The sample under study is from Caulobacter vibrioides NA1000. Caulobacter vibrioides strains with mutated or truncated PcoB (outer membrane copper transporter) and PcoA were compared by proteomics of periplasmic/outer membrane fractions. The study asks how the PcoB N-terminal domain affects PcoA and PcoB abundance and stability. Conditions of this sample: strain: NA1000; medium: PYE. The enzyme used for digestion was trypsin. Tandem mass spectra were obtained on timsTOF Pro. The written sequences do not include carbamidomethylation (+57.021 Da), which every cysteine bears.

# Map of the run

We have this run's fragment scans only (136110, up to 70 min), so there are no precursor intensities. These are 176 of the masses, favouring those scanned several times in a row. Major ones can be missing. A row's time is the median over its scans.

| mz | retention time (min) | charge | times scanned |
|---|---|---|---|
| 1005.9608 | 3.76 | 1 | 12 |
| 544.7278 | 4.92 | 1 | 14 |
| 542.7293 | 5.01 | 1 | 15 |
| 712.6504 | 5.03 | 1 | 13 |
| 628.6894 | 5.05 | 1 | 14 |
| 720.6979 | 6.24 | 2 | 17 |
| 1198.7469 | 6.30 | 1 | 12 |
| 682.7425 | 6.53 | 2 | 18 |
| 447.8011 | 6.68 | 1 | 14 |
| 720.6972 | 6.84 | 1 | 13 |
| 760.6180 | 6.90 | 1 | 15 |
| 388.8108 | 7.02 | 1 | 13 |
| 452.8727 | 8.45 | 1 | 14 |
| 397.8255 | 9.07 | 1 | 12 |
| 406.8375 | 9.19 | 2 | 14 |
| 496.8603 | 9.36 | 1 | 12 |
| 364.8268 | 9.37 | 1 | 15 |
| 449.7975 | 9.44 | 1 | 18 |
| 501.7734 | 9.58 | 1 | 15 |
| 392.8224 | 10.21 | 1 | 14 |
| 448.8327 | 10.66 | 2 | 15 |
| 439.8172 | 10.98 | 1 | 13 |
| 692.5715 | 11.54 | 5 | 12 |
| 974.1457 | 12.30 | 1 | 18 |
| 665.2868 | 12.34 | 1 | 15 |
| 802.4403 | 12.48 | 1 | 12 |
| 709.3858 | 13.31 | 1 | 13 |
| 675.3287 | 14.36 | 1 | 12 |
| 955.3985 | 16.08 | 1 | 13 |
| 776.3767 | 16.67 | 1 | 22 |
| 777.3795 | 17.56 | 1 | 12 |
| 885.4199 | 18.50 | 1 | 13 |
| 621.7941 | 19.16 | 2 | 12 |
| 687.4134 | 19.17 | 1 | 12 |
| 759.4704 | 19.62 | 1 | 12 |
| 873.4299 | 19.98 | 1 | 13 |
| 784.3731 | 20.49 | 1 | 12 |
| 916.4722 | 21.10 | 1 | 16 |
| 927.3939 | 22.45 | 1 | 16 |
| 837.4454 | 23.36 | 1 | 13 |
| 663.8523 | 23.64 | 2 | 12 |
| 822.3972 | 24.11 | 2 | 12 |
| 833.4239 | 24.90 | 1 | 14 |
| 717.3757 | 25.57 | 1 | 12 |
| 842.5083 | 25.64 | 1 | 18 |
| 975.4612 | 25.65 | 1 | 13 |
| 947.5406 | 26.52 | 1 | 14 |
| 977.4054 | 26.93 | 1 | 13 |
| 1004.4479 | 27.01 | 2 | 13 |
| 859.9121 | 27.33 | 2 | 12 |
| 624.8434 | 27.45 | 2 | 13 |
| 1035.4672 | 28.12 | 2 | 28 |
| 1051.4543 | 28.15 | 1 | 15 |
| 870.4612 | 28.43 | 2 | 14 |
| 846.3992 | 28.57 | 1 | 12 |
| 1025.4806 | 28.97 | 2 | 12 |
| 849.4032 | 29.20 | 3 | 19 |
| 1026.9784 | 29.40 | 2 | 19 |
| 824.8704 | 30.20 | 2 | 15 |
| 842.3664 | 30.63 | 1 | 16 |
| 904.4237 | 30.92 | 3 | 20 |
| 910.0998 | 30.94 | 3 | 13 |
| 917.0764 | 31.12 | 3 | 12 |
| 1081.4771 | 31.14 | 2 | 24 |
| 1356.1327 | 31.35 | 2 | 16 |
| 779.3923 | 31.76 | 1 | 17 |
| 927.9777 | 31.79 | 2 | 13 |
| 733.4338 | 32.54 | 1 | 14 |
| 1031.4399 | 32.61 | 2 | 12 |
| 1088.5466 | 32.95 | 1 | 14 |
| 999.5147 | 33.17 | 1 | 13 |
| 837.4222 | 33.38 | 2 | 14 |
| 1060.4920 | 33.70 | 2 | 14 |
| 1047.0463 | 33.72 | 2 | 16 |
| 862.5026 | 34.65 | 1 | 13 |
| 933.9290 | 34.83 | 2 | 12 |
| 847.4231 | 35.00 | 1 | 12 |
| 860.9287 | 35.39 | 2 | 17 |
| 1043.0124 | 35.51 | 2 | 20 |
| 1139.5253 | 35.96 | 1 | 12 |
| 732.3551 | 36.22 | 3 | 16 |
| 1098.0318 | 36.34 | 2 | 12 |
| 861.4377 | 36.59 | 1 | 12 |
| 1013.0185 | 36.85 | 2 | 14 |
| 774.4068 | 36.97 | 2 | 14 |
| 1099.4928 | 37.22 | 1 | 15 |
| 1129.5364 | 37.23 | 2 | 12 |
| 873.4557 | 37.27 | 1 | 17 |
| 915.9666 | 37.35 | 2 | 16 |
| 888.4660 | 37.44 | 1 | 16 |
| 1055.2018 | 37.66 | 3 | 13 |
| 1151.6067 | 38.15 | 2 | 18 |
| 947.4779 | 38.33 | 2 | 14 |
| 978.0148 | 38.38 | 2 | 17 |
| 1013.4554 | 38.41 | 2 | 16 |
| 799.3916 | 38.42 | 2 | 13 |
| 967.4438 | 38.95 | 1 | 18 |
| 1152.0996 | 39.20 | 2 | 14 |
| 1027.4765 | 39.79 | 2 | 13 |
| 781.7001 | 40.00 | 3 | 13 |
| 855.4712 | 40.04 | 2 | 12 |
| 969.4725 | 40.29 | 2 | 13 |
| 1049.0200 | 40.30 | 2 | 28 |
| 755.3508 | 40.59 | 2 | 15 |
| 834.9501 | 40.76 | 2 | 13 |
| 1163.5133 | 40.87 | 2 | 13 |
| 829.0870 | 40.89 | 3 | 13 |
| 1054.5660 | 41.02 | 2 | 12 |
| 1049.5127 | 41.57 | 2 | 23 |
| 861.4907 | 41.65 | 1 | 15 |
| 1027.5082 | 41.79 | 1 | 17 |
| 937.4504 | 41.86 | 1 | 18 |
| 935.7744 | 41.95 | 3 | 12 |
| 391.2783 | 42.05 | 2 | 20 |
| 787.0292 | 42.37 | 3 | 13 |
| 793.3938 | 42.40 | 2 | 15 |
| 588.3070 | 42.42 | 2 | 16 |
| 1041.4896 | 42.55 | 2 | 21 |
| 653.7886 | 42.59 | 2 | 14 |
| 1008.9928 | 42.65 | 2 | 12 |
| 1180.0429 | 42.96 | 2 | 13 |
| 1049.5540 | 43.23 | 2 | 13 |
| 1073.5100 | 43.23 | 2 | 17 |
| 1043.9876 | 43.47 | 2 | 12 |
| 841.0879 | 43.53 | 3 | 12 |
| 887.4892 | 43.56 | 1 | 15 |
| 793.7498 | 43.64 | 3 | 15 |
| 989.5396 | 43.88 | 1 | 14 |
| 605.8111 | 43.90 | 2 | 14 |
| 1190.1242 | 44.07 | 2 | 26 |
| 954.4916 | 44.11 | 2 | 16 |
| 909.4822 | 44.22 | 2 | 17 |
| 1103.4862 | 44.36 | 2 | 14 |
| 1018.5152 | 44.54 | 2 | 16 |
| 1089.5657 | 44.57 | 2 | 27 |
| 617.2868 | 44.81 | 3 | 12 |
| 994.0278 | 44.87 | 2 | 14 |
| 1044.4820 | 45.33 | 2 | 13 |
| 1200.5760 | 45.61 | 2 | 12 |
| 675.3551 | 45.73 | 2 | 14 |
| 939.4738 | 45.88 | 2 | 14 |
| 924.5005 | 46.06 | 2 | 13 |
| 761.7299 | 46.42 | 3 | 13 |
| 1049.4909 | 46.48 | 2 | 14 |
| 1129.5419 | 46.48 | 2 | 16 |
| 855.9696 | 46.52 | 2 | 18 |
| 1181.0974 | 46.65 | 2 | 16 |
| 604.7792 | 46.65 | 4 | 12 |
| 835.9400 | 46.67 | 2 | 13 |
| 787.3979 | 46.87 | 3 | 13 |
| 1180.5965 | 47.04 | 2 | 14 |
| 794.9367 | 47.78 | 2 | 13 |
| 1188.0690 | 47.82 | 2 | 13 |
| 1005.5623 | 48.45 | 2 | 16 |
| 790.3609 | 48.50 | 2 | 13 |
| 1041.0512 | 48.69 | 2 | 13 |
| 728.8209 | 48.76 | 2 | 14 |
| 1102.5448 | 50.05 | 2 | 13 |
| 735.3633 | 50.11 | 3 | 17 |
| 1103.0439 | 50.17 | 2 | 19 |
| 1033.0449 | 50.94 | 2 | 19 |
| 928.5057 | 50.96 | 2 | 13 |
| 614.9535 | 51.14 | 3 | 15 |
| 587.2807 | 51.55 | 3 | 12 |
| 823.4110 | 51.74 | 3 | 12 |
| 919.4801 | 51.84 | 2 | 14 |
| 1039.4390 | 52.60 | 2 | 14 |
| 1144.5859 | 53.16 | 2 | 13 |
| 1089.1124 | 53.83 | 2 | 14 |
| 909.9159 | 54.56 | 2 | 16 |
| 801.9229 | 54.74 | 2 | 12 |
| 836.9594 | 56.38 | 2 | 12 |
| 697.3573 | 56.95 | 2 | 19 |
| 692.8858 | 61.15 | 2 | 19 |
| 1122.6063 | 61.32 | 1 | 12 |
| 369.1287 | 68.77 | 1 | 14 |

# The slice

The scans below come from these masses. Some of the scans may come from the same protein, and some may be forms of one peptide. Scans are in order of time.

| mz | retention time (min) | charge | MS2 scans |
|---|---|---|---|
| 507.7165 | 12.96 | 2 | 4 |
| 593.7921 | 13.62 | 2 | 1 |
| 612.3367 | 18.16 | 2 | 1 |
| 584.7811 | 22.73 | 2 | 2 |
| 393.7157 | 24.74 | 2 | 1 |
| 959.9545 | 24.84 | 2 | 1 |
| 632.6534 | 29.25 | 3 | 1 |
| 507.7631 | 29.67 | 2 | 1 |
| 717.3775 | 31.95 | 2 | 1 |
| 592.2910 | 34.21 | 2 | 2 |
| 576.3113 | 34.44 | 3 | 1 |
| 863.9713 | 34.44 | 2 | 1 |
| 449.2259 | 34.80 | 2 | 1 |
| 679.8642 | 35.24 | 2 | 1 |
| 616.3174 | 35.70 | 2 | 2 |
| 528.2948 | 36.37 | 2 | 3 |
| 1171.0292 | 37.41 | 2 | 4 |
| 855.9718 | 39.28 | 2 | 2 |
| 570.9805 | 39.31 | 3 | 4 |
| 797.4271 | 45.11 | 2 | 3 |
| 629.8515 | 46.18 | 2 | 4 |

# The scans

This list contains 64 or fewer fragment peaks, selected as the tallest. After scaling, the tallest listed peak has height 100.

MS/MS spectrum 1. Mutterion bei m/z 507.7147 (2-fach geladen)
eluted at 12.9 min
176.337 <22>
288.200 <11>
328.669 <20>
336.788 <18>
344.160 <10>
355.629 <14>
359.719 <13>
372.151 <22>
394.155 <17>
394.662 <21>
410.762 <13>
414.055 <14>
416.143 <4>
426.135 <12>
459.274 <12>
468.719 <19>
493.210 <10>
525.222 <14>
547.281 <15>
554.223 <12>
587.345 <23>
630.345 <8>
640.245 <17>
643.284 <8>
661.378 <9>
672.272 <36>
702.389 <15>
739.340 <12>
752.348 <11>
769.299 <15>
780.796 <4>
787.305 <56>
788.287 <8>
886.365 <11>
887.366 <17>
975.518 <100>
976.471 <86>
Annotation: y(3) +HSE = 372.151, y(5) +YH = 672.272, y(6) +D = 787.305, y(6)++ = 394.155, y(7) +V = 886.365, b(6) = 643.284, y(6)-H2O = 769.299, internal YHHS = 525.222
Best hit: GAVDYHHSE, 99%

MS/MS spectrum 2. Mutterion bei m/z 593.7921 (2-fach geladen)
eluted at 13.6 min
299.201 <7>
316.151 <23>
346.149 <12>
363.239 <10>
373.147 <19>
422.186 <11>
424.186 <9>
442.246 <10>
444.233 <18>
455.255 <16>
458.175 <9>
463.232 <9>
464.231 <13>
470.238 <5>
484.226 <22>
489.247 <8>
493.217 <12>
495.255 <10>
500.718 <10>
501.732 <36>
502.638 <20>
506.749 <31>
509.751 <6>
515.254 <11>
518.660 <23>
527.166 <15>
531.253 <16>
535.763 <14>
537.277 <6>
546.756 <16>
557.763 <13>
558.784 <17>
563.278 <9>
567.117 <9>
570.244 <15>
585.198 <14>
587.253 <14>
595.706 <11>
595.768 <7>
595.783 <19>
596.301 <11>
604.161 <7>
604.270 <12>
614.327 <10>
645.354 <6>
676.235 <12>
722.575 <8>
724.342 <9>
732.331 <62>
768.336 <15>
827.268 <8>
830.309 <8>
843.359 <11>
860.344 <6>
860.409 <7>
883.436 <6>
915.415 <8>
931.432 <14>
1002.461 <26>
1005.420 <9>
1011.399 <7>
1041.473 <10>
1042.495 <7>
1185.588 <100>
Annotation: y(4) = 489.247, y(5) +D = 604.270, y(6) +Q = 732.331, y(8) +AQ = 931.432, y(9) +A = 1002.461, y(9)++ = 501.732, b(5) = 455.255, b(9) = 883.436, y(5)-NH3 = 587.253, y(7)-NH3 = 843.359, y(7)-NH3++ = 422.186, y(9)-NH3++ = 493.217
Best hit: AIAAQQDGQER, 99%

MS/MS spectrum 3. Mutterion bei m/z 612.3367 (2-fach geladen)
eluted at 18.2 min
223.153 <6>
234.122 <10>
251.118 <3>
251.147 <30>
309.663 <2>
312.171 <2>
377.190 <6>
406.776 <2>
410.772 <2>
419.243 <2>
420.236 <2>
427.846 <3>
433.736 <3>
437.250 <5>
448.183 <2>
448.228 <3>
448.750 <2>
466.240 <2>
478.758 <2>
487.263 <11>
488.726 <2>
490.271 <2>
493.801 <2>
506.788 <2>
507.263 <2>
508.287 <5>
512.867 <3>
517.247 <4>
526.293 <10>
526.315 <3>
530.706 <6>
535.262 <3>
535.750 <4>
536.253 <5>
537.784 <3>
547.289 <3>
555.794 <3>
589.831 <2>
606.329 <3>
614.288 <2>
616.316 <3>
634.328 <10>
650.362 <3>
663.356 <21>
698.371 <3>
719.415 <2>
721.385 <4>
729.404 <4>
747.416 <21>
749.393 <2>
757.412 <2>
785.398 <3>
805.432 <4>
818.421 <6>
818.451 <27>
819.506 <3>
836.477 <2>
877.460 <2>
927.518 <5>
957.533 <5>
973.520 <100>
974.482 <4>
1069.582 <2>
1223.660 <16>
Annotation: y(5) = 526.293, y(6) +H = 663.356, y(8) +AA = 805.432, y(10) +PA = 973.520, y(10)++ = 487.263, y(11)++ +H = 555.794, b(2) +LH = 251.147, b(4) +PA = 419.243, b(5) +A = 490.271, b(7) +AH = 698.371, b(8) +S = 785.398, y(5)-H2O = 508.287, b(9)-H2O++ = 433.736, a(2) = 223.153, a(8) = 757.412, prec = 1223.660, internal HPAA = 377.190, internal HSVL = 437.250, internal PAAAH = 448.228, internal PAAAHS = 535.262
Best hit: LHPAAAHSVLAH, 99%

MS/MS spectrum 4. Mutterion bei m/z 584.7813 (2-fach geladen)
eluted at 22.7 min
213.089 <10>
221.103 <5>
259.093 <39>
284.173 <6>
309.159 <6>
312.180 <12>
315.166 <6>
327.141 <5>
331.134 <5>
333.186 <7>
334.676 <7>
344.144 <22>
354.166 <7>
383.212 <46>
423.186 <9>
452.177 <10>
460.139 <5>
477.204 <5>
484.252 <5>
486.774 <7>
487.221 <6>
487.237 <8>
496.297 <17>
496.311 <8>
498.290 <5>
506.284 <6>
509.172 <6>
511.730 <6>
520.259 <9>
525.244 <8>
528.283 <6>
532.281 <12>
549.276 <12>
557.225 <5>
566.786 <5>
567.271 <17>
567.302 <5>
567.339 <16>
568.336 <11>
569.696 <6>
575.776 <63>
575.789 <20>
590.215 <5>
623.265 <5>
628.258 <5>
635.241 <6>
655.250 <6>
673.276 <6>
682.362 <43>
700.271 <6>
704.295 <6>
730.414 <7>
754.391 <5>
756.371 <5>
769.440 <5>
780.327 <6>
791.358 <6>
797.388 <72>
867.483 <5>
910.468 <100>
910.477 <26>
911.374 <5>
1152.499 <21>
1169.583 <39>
Annotation: y(2) +HR = 312.180, y(3) +A = 383.212, y(4) +L = 496.297, y(5) +A = 567.339, y(5)++ = 284.173, y(6) +D = 682.362, y(7) +D = 797.388, y(8) +L = 910.477, y(9)++ +Q(deam) = 520.259, b(2) +EQ(deam) = 259.093, b(6) = 673.276, b(3)-H2O = 354.166, b(6)-H2O = 655.250, prec-H2O++ = 575.776, internal LDD = 344.144
Best hit: EQ(deam)LDDALAHR, 99%

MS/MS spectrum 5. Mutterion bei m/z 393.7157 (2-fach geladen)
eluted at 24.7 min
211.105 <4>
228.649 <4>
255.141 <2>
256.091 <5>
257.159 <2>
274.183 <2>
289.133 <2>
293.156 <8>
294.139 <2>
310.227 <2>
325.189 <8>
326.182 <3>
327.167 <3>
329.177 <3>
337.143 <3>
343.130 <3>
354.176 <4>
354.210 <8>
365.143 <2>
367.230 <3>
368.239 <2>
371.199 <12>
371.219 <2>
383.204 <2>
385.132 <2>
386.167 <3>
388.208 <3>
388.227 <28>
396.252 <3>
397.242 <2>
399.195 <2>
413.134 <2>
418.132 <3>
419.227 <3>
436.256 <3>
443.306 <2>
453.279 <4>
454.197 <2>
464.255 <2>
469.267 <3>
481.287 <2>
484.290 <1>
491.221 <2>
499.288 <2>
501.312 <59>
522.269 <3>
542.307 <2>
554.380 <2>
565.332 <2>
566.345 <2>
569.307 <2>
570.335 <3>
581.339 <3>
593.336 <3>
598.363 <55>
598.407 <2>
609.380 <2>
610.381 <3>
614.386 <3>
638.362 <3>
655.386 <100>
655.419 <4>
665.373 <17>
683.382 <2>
Annotation: y(2) +VR = 274.183, y(3) +N = 388.227, y(4) +L = 501.312, y(5) +P = 598.363, y(6) +G = 655.386, y(2)-NH3 = 257.159, y(3)-NH3 = 371.199, y(4)-NH3 = 484.290, y(5)-NH3 = 581.339, y(6)-NH3 = 638.362
Best hit: MGPLNVR, 99%

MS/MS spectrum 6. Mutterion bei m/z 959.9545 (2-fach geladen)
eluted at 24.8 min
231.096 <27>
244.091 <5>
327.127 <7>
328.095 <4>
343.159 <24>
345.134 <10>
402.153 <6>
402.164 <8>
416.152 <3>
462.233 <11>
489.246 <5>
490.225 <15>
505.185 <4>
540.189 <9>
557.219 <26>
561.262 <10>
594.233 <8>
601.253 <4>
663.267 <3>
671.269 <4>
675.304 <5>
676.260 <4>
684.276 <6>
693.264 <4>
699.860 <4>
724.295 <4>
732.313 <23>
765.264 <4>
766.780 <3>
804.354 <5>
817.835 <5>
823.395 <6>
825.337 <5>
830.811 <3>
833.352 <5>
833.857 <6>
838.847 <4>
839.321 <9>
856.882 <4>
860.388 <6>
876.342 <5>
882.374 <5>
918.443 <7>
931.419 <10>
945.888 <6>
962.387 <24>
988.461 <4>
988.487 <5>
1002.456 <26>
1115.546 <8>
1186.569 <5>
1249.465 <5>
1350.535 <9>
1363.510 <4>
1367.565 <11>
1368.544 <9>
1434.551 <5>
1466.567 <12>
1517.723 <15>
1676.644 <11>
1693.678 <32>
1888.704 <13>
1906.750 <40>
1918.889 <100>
Compared with scan 2, the neutral mass is about 732.32 Da heavier. Shared peaks include that scan's y(4), y(8) and y(9).
Annotation: y(4) = 489.246, y(6) +QD = 732.313, y(7) +Q = 860.388, y(8) +A = 931.419, y(9) +A = 1002.456, y(10) +I = 1115.546, y(11) +A = 1186.569, y(14) +PYA = 1517.723, y(15)++ +Q = 823.395, b(4) = 402.164, b(8) = 804.354, b(10) +IA = 988.461, prec = 1918.889
Best hit: SADQPYAAIAAQQDGQER, 90%

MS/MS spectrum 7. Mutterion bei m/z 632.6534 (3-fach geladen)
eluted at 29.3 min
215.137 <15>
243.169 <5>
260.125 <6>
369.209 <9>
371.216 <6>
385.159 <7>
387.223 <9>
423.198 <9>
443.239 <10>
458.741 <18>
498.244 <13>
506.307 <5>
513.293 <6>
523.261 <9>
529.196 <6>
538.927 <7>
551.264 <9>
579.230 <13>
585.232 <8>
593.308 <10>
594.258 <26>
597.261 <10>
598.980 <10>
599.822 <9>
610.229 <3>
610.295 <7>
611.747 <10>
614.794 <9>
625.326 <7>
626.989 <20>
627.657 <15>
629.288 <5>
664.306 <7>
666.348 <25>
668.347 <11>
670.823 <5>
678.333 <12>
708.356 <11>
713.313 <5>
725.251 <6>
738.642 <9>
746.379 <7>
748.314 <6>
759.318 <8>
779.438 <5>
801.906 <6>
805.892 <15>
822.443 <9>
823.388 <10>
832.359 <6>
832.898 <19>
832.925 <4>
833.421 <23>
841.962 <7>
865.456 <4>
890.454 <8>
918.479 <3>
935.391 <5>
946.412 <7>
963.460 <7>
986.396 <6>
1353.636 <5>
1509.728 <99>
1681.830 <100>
Annotation: y(4) = 506.307, y(5) +C = 666.348, y(6) +L = 779.438, y(7)++ +H = 458.741, y(11)++ = 678.333, y(13) +PG = 1509.728, y(14)++ +T = 805.892, y(15) +A = 1681.830, b(2) +TL = 215.137, b(4) +AT = 387.223, y(13)-H2O++ = 746.379, y(15)-NH3++ = 832.898, b(4)-H2O = 369.209, b(10)-NH3 = 963.460, prec-NH3+++ = 626.989, internal PGHTSN = 594.258
Best hit: TLATPGHTSNHLCFALR, 99%

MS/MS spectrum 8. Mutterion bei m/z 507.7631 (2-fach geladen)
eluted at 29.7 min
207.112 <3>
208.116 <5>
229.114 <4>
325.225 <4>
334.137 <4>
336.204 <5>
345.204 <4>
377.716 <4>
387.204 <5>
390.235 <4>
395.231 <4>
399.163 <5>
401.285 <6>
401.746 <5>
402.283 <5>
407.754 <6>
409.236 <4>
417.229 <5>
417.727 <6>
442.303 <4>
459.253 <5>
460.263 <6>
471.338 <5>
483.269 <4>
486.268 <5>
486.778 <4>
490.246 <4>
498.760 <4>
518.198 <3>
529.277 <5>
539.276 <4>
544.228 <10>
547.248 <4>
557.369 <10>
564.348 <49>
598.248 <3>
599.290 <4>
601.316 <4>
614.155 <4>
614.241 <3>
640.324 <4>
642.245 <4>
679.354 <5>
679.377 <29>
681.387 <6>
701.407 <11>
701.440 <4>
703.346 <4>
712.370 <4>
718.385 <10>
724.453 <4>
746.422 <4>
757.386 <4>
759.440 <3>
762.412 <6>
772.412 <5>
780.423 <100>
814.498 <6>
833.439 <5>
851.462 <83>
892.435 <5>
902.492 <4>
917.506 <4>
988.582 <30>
Annotation: y(3) +ILR = 401.285, y(4) +Y = 564.348, y(5) +D = 679.377, y(6) +T = 780.423, y(7) +A = 851.462, b(5) = 614.241, y(6)-H2O = 762.412, y(7)-H2O = 833.439, y(7)-H2O++ = 417.229, y(7)-NH3++ = 417.727, a(2) = 207.112, prec-H2O++ = 498.760, internal YIL = 390.235
Best hit: YATDYILR, 99%

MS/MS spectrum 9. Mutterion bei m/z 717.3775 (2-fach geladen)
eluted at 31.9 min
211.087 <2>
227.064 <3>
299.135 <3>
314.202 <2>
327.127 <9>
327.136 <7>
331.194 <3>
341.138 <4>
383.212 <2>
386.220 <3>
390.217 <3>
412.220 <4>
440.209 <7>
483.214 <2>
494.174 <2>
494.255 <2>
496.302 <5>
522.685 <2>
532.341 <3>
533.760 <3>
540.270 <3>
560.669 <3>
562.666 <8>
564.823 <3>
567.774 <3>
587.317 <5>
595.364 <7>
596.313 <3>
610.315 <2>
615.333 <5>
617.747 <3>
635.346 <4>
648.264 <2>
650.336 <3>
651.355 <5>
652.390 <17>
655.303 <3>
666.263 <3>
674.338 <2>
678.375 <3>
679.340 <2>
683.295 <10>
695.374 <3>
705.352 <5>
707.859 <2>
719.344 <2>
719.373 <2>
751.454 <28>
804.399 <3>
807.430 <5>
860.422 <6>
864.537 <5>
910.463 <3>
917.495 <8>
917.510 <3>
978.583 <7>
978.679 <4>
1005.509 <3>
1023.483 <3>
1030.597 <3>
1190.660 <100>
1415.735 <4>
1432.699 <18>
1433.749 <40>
Annotation: y(3) +HAR = 383.212, y(4) +L = 496.302, y(5) +V = 595.364, y(6) +G = 652.390, y(7) +V = 751.454, y(8) +I = 864.537, y(9) +N = 978.583, y(11) +PD = 1190.660, b(6) = 683.295, y(11)-NH3++ = 587.317, y(12)-NH3++ = 651.355, b(2)-NH3 = 227.064, b(6)-NH3 = 666.263, a(6) = 655.303, prec = 1433.749, internal PDN = 327.127, internal PDNI = 440.209
Best hit: DQPDNIVGVLHAR, 99%

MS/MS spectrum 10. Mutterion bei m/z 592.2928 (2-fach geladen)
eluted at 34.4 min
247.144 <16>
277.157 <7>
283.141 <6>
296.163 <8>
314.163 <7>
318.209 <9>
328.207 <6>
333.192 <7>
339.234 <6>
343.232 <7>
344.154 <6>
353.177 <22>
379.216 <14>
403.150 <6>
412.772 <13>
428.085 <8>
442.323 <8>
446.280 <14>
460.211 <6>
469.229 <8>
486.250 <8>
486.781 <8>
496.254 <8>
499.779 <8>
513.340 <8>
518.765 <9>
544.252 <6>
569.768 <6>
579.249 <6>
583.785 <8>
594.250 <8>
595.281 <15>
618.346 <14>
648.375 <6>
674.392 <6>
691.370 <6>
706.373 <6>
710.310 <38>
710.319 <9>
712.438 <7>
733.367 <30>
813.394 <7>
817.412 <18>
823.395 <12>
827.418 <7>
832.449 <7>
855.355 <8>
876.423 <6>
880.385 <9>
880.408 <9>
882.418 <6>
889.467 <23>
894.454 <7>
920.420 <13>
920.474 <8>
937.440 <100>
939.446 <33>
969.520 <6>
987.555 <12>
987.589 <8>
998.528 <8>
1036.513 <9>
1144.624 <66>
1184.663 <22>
Annotation: y(3) +FGR = 379.216, y(5) +TD = 595.281, y(6) +D = 710.310, y(7) +L = 823.395, y(8) +G = 880.408, y(9) +G = 937.440, y(9)++ = 469.229, y(10) +V = 1036.513, y(10)++ = 518.765, b(2) +FV = 247.144, y(9)-NH3 = 920.420, y(9)-H2O++ = 460.211, prec-NH3++ = 583.785
Best hit: FVGGLDTDFGR, 99%

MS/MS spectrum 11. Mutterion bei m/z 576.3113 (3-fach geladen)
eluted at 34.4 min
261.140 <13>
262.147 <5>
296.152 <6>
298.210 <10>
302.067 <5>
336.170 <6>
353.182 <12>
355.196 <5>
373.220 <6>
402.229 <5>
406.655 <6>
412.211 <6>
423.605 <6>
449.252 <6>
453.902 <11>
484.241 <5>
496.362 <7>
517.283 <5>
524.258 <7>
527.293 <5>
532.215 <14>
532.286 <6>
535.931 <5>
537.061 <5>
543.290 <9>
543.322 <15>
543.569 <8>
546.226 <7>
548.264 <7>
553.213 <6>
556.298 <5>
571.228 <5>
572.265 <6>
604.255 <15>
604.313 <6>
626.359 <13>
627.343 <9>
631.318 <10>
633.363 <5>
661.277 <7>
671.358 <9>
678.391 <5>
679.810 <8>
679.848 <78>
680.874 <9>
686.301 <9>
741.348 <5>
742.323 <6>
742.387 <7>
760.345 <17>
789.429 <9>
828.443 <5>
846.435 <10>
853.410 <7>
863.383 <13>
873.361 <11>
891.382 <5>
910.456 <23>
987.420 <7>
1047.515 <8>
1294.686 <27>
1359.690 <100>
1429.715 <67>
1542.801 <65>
Annotation: y(3) +TPR = 373.220, y(5) +AV = 543.322, y(7) +YM(ox) = 853.410, y(8) +G = 910.456, y(9) +H = 1047.515, y(9)++ = 524.258, y(11)++ +IT = 631.318, y(12)++ +P = 679.848, y(13) +A = 1429.715, y(14) +L = 1542.801, y(15)++ +L = 828.443, b(3) +ALL = 298.210, y(6)-CH4SO = 626.359, y(12)-CH4SO = 1294.686
Best hit: ALLAPITHGYM(ox)AVTPR, 99%

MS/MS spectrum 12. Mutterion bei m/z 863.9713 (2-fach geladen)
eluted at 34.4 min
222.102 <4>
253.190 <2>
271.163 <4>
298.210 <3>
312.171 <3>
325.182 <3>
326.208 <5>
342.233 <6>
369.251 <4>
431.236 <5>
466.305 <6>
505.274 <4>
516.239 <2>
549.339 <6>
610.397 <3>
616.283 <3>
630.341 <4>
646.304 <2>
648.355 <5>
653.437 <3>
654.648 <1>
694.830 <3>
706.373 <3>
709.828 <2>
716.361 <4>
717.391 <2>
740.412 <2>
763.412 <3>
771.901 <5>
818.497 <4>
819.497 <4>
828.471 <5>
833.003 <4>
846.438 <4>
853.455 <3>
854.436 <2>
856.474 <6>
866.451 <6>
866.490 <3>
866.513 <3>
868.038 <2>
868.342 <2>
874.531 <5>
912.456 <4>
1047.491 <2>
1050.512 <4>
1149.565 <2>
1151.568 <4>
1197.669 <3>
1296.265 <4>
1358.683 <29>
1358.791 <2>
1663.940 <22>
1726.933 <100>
Annotation: y(9) = 1047.491, y(12) +PIT = 1358.683, y(14)++ +LA = 771.901, b(3) +ALL = 298.210, b(4) +A = 369.251, b(5) +P = 466.305, b(9) = 874.531, y(8)-CH4SO = 846.438, y(13)-H2O++ = 706.373, prec = 1726.933
Best hit: ALLAPITHGYM(ox)AVTPR, 90%

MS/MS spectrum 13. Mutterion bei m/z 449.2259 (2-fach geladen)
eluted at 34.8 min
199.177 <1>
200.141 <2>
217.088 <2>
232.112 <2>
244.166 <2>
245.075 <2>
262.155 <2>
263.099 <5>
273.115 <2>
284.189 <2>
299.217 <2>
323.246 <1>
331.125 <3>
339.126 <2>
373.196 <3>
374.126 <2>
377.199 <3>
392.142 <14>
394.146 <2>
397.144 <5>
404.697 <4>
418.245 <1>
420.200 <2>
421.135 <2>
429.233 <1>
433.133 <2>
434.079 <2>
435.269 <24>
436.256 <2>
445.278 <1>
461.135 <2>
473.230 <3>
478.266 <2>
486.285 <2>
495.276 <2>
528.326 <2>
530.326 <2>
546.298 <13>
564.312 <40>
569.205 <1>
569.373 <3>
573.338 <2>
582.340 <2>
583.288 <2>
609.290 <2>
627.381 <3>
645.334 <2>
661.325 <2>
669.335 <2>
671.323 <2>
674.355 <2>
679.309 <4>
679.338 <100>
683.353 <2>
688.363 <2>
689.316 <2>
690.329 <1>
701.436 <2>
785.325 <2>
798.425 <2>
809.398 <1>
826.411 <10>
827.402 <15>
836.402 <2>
Annotation: y(3) +FLR = 435.269, y(4) +E = 564.312, y(5) +D = 679.338, y(6) +F = 826.411, y(3)-NH3 = 418.245, y(4)-H2O = 546.298, y(5)-H2O = 661.325, y(6)-NH3 = 809.398, y(6)-H2O++ = 404.697, internal DE = 245.075
Best hit: AFDEFLR, 98%

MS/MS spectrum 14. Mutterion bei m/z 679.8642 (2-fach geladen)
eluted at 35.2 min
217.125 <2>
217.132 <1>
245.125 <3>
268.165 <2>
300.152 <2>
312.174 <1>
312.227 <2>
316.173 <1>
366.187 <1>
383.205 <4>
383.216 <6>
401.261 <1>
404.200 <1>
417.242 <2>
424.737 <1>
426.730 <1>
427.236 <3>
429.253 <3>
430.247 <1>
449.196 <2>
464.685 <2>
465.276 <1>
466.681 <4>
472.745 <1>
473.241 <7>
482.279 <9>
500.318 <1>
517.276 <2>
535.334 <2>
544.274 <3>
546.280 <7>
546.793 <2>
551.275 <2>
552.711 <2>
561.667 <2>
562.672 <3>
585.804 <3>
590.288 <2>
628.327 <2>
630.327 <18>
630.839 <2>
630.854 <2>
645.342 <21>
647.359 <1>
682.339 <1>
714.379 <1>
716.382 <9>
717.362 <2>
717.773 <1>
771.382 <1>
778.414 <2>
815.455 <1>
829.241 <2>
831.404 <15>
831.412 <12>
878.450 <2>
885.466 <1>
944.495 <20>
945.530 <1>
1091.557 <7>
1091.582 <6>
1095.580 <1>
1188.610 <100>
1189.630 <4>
Annotation: y(2) +HR = 312.174, y(3) +A = 383.216, y(4) +V = 482.279, y(5) +Y = 645.342, y(6) +A = 716.382, y(7) +D = 831.412, y(8) +I = 944.495, y(8)++ = 472.745, y(9) +F = 1091.557, y(9)++ = 546.280, y(10) +P = 1188.610, y(11)++ +A = 630.327, b(3) +VAP = 268.165, b(7) = 714.379, y(3)-NH3 = 366.187, y(5)-NH3 = 628.327, y(10)-H2O++ = 585.804, internal IDA = 300.152, internal PFID = 473.241, internal PFIDA = 544.274
Best hit: VAPFIDAYVAHR, 99%

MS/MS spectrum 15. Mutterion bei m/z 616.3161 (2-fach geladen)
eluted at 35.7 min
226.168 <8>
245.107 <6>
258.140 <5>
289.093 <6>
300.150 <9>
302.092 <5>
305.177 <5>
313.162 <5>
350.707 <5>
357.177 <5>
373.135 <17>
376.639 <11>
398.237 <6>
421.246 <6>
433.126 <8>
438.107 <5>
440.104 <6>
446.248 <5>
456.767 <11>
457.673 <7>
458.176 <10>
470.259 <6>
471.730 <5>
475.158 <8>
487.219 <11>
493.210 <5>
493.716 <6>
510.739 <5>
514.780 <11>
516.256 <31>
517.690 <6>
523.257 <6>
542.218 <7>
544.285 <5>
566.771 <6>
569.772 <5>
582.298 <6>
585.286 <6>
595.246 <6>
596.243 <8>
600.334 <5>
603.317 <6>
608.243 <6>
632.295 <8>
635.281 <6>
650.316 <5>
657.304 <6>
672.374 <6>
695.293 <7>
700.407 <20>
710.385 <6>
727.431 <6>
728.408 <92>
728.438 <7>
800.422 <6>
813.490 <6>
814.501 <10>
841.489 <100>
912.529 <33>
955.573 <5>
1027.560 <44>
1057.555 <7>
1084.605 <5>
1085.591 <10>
Annotation: b(4) = 516.256, b(6) +VI = 728.408, b(7) +L = 841.489, b(7)++ = 421.246, b(8) +A = 912.529, b(8)++ = 456.767, b(9) +D = 1027.560, y(4)-H2O = 373.135, b(6)-H2O = 710.385, internal LADG = 357.177
Best hit: FRPDVILADGE, 95%

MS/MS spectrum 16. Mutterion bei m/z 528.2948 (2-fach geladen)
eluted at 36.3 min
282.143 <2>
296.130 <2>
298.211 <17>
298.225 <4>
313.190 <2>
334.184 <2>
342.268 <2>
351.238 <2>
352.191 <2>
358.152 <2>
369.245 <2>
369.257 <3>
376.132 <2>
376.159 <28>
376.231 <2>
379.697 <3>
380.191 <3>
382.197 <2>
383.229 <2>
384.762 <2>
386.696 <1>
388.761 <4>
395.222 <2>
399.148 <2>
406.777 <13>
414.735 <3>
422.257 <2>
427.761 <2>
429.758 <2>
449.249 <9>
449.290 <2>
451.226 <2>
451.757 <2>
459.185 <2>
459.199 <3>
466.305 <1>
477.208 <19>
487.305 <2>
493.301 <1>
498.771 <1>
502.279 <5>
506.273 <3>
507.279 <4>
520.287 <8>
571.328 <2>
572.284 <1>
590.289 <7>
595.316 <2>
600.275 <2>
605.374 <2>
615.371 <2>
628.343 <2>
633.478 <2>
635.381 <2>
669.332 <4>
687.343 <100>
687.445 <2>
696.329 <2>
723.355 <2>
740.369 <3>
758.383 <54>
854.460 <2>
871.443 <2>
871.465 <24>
Compared with scan 11, the neutral mass is about 671.34 Da lighter. Recurring here: that scan's b(3). Moved by the same mass: that scan's y(13) to 758.383 (y(7) here), y(14) to 871.465 (y(8) here).
Annotation: y(3) +HGY = 376.159, y(4) +T = 477.208, y(5) +I = 590.289, y(6) +P = 687.343, y(7) +A = 758.383, y(7)++ = 379.697, y(8) +L = 871.465, b(3) +ALL = 298.211, b(4) +A = 369.245, b(5) +P = 466.305, y(3)-H2O = 358.152, y(4)-H2O = 459.199, y(5)-H2O = 572.284, y(6)-H2O = 669.332, y(7)-H2O = 740.369, b(4)-H2O = 351.238, internal APIT = 383.229, internal PITH = 449.249, internal PITHG = 506.273
Best hit: ALLAPITHGY, 99%

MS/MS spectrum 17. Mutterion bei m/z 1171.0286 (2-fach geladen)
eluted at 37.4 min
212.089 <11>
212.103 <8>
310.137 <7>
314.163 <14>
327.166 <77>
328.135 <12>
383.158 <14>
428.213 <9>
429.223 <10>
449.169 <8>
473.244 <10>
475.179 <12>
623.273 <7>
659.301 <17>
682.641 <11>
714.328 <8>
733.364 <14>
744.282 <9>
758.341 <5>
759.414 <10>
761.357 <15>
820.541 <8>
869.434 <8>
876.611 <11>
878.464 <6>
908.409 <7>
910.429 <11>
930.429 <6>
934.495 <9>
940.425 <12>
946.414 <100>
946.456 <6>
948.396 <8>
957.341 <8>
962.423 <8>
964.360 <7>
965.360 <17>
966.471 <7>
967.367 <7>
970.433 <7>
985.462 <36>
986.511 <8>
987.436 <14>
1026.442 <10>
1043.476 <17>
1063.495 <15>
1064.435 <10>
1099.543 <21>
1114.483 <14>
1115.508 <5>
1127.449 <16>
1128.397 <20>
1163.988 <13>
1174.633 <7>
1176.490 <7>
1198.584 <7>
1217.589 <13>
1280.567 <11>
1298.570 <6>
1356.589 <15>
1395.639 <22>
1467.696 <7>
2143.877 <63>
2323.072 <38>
Annotation: y(3) +PNP = 327.166, y(4) +T = 428.213, y(10) = 985.462, y(11) +E = 1114.483, y(13) +PS = 1298.570, y(14) +P = 1395.639, b(9) = 946.414, b(10) +P = 1043.476, b(13) +PSE = 1356.589, y(2)-H2O = 212.103, y(3)-NH3 = 310.137, y(13)-H2O = 1280.567, internal DFDA = 449.169, internal PDFD = 475.179
Best hit: SEALPDFDAPPSEPNTSSATPNP, 90%

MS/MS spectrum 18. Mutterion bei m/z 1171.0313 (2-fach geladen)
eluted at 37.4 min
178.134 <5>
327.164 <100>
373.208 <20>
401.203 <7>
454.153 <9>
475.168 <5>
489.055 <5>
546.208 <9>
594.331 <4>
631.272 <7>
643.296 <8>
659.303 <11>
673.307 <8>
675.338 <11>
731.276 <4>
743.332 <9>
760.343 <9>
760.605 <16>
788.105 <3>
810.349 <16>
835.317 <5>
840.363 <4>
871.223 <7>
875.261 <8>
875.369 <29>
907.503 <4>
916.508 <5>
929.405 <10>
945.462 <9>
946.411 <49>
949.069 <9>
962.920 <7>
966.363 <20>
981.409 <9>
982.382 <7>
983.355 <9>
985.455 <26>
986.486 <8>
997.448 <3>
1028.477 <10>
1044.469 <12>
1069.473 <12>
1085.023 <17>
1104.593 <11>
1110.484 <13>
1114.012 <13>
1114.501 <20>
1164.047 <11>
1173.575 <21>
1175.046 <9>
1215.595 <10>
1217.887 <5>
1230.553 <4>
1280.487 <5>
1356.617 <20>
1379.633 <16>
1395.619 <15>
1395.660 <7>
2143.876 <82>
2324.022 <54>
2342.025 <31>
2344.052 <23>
Same precursor as scan 17 and at about the same time. The peaks in common include that scan's b(9), b(13), y(3), y(10), y(11) and y(14).
Annotation: y(3) +PNP = 327.164, y(7) = 673.307, y(10) +PNT = 985.455, y(11) +E = 1114.501, y(14) +PPS = 1395.619, b(4) = 401.203, b(7) +PDF = 760.343, b(8) +D = 875.369, b(9) +A = 946.411, b(13) = 1356.617, a(4) = 373.208
Best hit: SEALPDFDAPPSEPNTSSATPNP, 90%

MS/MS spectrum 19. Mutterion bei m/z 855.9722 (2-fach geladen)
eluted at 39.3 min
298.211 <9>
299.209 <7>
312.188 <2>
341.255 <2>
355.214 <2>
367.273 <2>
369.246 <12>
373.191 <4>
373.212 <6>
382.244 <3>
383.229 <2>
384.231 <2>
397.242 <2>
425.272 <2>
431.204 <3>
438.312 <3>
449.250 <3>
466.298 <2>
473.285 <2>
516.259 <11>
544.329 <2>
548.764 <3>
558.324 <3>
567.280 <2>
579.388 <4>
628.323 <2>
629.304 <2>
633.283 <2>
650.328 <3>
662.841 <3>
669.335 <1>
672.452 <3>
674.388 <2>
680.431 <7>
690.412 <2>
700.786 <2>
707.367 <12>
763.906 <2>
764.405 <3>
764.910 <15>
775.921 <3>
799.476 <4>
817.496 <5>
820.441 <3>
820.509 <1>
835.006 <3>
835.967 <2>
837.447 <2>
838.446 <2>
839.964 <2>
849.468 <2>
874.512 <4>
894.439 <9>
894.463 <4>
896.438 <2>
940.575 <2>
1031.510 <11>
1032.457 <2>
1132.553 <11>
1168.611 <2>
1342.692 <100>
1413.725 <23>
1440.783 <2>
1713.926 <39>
Against scan 11, this peptide measures about 15.98 Da lighter. Recurring here: that scan's b(3). Moved by the same mass, divided by the ion's charge: that scan's y(9) to 1031.510, y(9)++ to 516.259, y(13) to 1413.725, y(15)++ to 820.441.
Annotation: y(8) = 894.439, y(9) +H = 1031.510, y(9)++ = 516.259, y(10) +T = 1132.553, y(12) +PI = 1342.692, y(13) +A = 1413.725, y(13)++ = 707.367, y(14)++ +L = 763.906, y(15)++ +L = 820.441, b(3) +ALL = 298.211, b(4) +A = 369.246, b(5) +P = 466.298, b(6) +I = 579.388, b(7) +T = 680.431, b(8) +H = 817.496, b(9) +G = 874.512, b(11) +YM = 1168.611, y(3)-H2O = 355.214, y(12)-H2O++ = 662.841, b(8)-H2O = 799.476, a(4) = 341.255, internal APIT = 383.229, internal PITH = 449.250, internal PITHGY = 669.335, y(14)++ isotope = 764.405
Best hit: ALLAPITHGYMAVTPR, 99%

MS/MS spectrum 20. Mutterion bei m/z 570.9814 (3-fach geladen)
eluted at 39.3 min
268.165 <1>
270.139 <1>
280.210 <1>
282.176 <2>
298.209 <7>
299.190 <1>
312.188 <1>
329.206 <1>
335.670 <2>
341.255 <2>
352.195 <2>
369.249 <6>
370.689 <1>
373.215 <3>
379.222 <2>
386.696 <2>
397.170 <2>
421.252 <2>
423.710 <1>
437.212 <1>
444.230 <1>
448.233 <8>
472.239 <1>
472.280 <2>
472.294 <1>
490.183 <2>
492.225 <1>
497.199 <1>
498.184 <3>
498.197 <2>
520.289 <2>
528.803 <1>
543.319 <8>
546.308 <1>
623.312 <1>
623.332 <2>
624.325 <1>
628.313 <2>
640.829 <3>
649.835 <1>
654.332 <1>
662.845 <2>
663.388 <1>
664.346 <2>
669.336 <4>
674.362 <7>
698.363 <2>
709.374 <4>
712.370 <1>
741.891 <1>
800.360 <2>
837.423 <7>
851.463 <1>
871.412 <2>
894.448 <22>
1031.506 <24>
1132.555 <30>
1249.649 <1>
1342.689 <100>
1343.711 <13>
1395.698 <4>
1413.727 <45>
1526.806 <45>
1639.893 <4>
The same neutral mass as scan 19, in a different charge state and at about the same time. Recurring here: scan 19's b(3), b(4), y(8), y(9), y(10), y(12) and y(13).
Annotation: y(3) +TPR = 373.215, y(5) +AV = 543.319, y(6) +M = 674.362, y(7) +Y = 837.423, y(8) +G = 894.448, y(9) +H = 1031.506, y(10) +T = 1132.555, y(12) +PI = 1342.689, y(13) +A = 1413.727, y(14) +L = 1526.806, y(15) +L = 1639.893, b(3) +ALL = 298.209, b(4) +A = 369.249, y(12)-H2O++ = 662.845, y(13)-H2O = 1395.698, y(13)-H2O++ = 698.363, a(4) = 341.255, internal ITH = 352.195, internal PITHGY = 669.336
Best hit: ALLAPITHGYMAVTPR, 99%

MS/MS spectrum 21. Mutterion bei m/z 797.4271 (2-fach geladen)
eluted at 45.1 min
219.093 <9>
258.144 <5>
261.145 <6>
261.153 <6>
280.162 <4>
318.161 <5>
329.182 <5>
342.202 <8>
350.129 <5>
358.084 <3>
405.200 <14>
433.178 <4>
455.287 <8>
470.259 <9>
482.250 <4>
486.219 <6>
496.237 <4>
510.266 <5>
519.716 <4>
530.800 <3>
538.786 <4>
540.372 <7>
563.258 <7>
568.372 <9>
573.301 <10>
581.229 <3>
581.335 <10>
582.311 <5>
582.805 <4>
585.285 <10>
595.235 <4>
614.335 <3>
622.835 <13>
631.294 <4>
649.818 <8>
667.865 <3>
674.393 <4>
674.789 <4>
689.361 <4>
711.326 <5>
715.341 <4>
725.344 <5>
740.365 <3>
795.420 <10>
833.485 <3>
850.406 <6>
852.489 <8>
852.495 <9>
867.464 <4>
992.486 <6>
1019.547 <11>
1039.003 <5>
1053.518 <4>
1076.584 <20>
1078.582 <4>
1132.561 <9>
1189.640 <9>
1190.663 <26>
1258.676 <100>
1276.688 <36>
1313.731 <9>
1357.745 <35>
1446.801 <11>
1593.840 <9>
Annotation: y(2) +AE = 219.093, y(3) +V = 318.161, y(4) +S = 405.200, b(3) +ILD = 342.202, b(4) +L = 455.287, b(5) +I = 568.372, b(7) +QH = 833.485, b(9) +DA = 1019.547, b(10) +G = 1076.584, b(10)++ = 538.786, b(11) +L = 1189.640, b(12) +S = 1276.688, b(14) +VA = 1446.801, b(12)-H2O = 1258.676, b(13)-H2O = 1357.745, a(5) = 540.372, prec = 1593.840, internal GLS = 258.144, internal AGLS = 329.182, internal DLIQ = 470.259
Best hit: ILDLIQHDAGLSVAE, 99%

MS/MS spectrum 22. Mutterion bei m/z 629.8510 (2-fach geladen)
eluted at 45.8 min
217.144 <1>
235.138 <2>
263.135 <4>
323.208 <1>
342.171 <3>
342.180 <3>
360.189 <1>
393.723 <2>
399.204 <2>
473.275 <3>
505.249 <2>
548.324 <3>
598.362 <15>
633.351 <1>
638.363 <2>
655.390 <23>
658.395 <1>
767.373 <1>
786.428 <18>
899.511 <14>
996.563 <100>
Annotation: y(5) = 598.362, y(6) +G = 655.390, y(7) +M = 786.428, y(7)++ = 393.723, y(8) +L = 899.511, y(9) +P = 996.563, y(10)++ +V = 548.324, b(2) +YV = 263.135, b(3) +P = 360.189, b(4) +L = 473.275, y(6)-NH3 = 638.363, b(3)-H2O = 342.180, internal PLMG = 399.204
Best hit: YVPLMGPLNVR, 99%

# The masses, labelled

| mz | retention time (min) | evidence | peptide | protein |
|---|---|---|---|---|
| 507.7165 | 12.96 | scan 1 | GAVDYHHSE | Magnesium and cobalt efflux protein corB (A0A0H3CDZ1) |
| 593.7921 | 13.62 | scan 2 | AIAAQQDGQER | LptE superfamily protein (A0A0H3CG81) |
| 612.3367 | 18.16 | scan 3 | LHPAAAHSVLAH | Hydroxyacylglutathione hydrolase (A0A0H3C530) |
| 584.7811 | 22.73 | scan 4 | EQ(deam)LDDALAHR | LptE superfamily protein (A0A0H3CG81) |
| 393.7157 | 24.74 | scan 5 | MGPLNVR | Outer membrane lipoprotein (A0A0H3CCK7) |
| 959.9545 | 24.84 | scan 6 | SADQPYAAIAAQQDGQER | LptE superfamily protein (A0A0H3CG81) |
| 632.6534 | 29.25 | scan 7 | TLATPGHTSNHLCFALR | Hydroxyacylglutathione hydrolase (A0A0H3C530) |
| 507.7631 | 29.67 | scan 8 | YATDYILR | Uncharacterized protein (A0A0H3C734) |
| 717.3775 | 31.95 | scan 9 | DQPDNIVGVLHAR | Magnesium and cobalt efflux protein corB (A0A0H3CDZ1) |
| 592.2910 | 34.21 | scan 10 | FVGGLDTDFGR | Outer membrane lipoprotein (A0A0H3CCK7) |
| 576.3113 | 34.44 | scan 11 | ALLAPITHGYM(ox)AVTPR | Outer membrane lipoprotein (A0A0H3CCK7) |
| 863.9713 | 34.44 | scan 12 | ALLAPITHGYM(ox)AVTPR | Outer membrane lipoprotein (A0A0H3CCK7) |
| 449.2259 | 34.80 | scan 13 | AFDEFLR | Lrp-family transcriptional regulator (A0A0H3CCW8) |
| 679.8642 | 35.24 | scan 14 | VAPFIDAYVAHR | Hydroxyacylglutathione hydrolase (A0A0H3C530) |
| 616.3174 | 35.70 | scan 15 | FRPDVILADGE | Hydroxyacylglutathione hydrolase (A0A0H3C530) |
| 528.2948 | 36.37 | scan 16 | ALLAPITHGY | Outer membrane lipoprotein (A0A0H3CCK7) |
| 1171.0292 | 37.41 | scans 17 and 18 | SEALPDFDAPPSEPNTSSATPNP | Outer membrane lipoprotein (A0A0H3CCK7) |
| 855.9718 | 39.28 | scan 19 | ALLAPITHGYMAVTPR | Outer membrane lipoprotein (A0A0H3CCK7) |
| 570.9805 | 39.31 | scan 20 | ALLAPITHGYMAVTPR | Outer membrane lipoprotein (A0A0H3CCK7) |
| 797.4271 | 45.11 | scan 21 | ILDLIQHDAGLSVAE | Lrp-family transcriptional regulator (A0A0H3CCW8) |
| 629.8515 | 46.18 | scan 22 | YVPLMGPLNVR | Outer membrane lipoprotein (A0A0H3CCK7) |

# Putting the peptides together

- Scans 1 and 9: 2 peptides of Magnesium and cobalt efflux protein corB (CCNA_03112, A0A0H3CDZ1). These scans cover residues 176-184 and 245-257 of its 428 residues.
- Scans 2, 4 and 6: 3 peptides of LptE superfamily protein (CCNA_03866, A0A0H3CG81). These scans cover residues 54-63 and 126-143 of its 166 residues.
- Scans 3, 7, 14 and 15: 4 peptides of Hydroxyacylglutathione hydrolase (CCNA_00971, A0A0H3C530). These scans cover residues 125-135, 146-162, 217-228 and 261-272 of its 297 residues.
- Scans 5, 10, 11, 12, 16, 17, 18, 19, 20 and 22: 6 peptides of Outer membrane lipoprotein (CCNA_03806, A0A0H3CCK7). These scans cover residues 81-96, 177-187, 204-214 and 264-286 of its 286 residues.
- Scans 13 and 21: 2 peptides of Lrp-family transcriptional regulator (CCNA_03281, A0A0H3CCW8). These scans cover residues 12-26 and 119-125 of its 165 residues.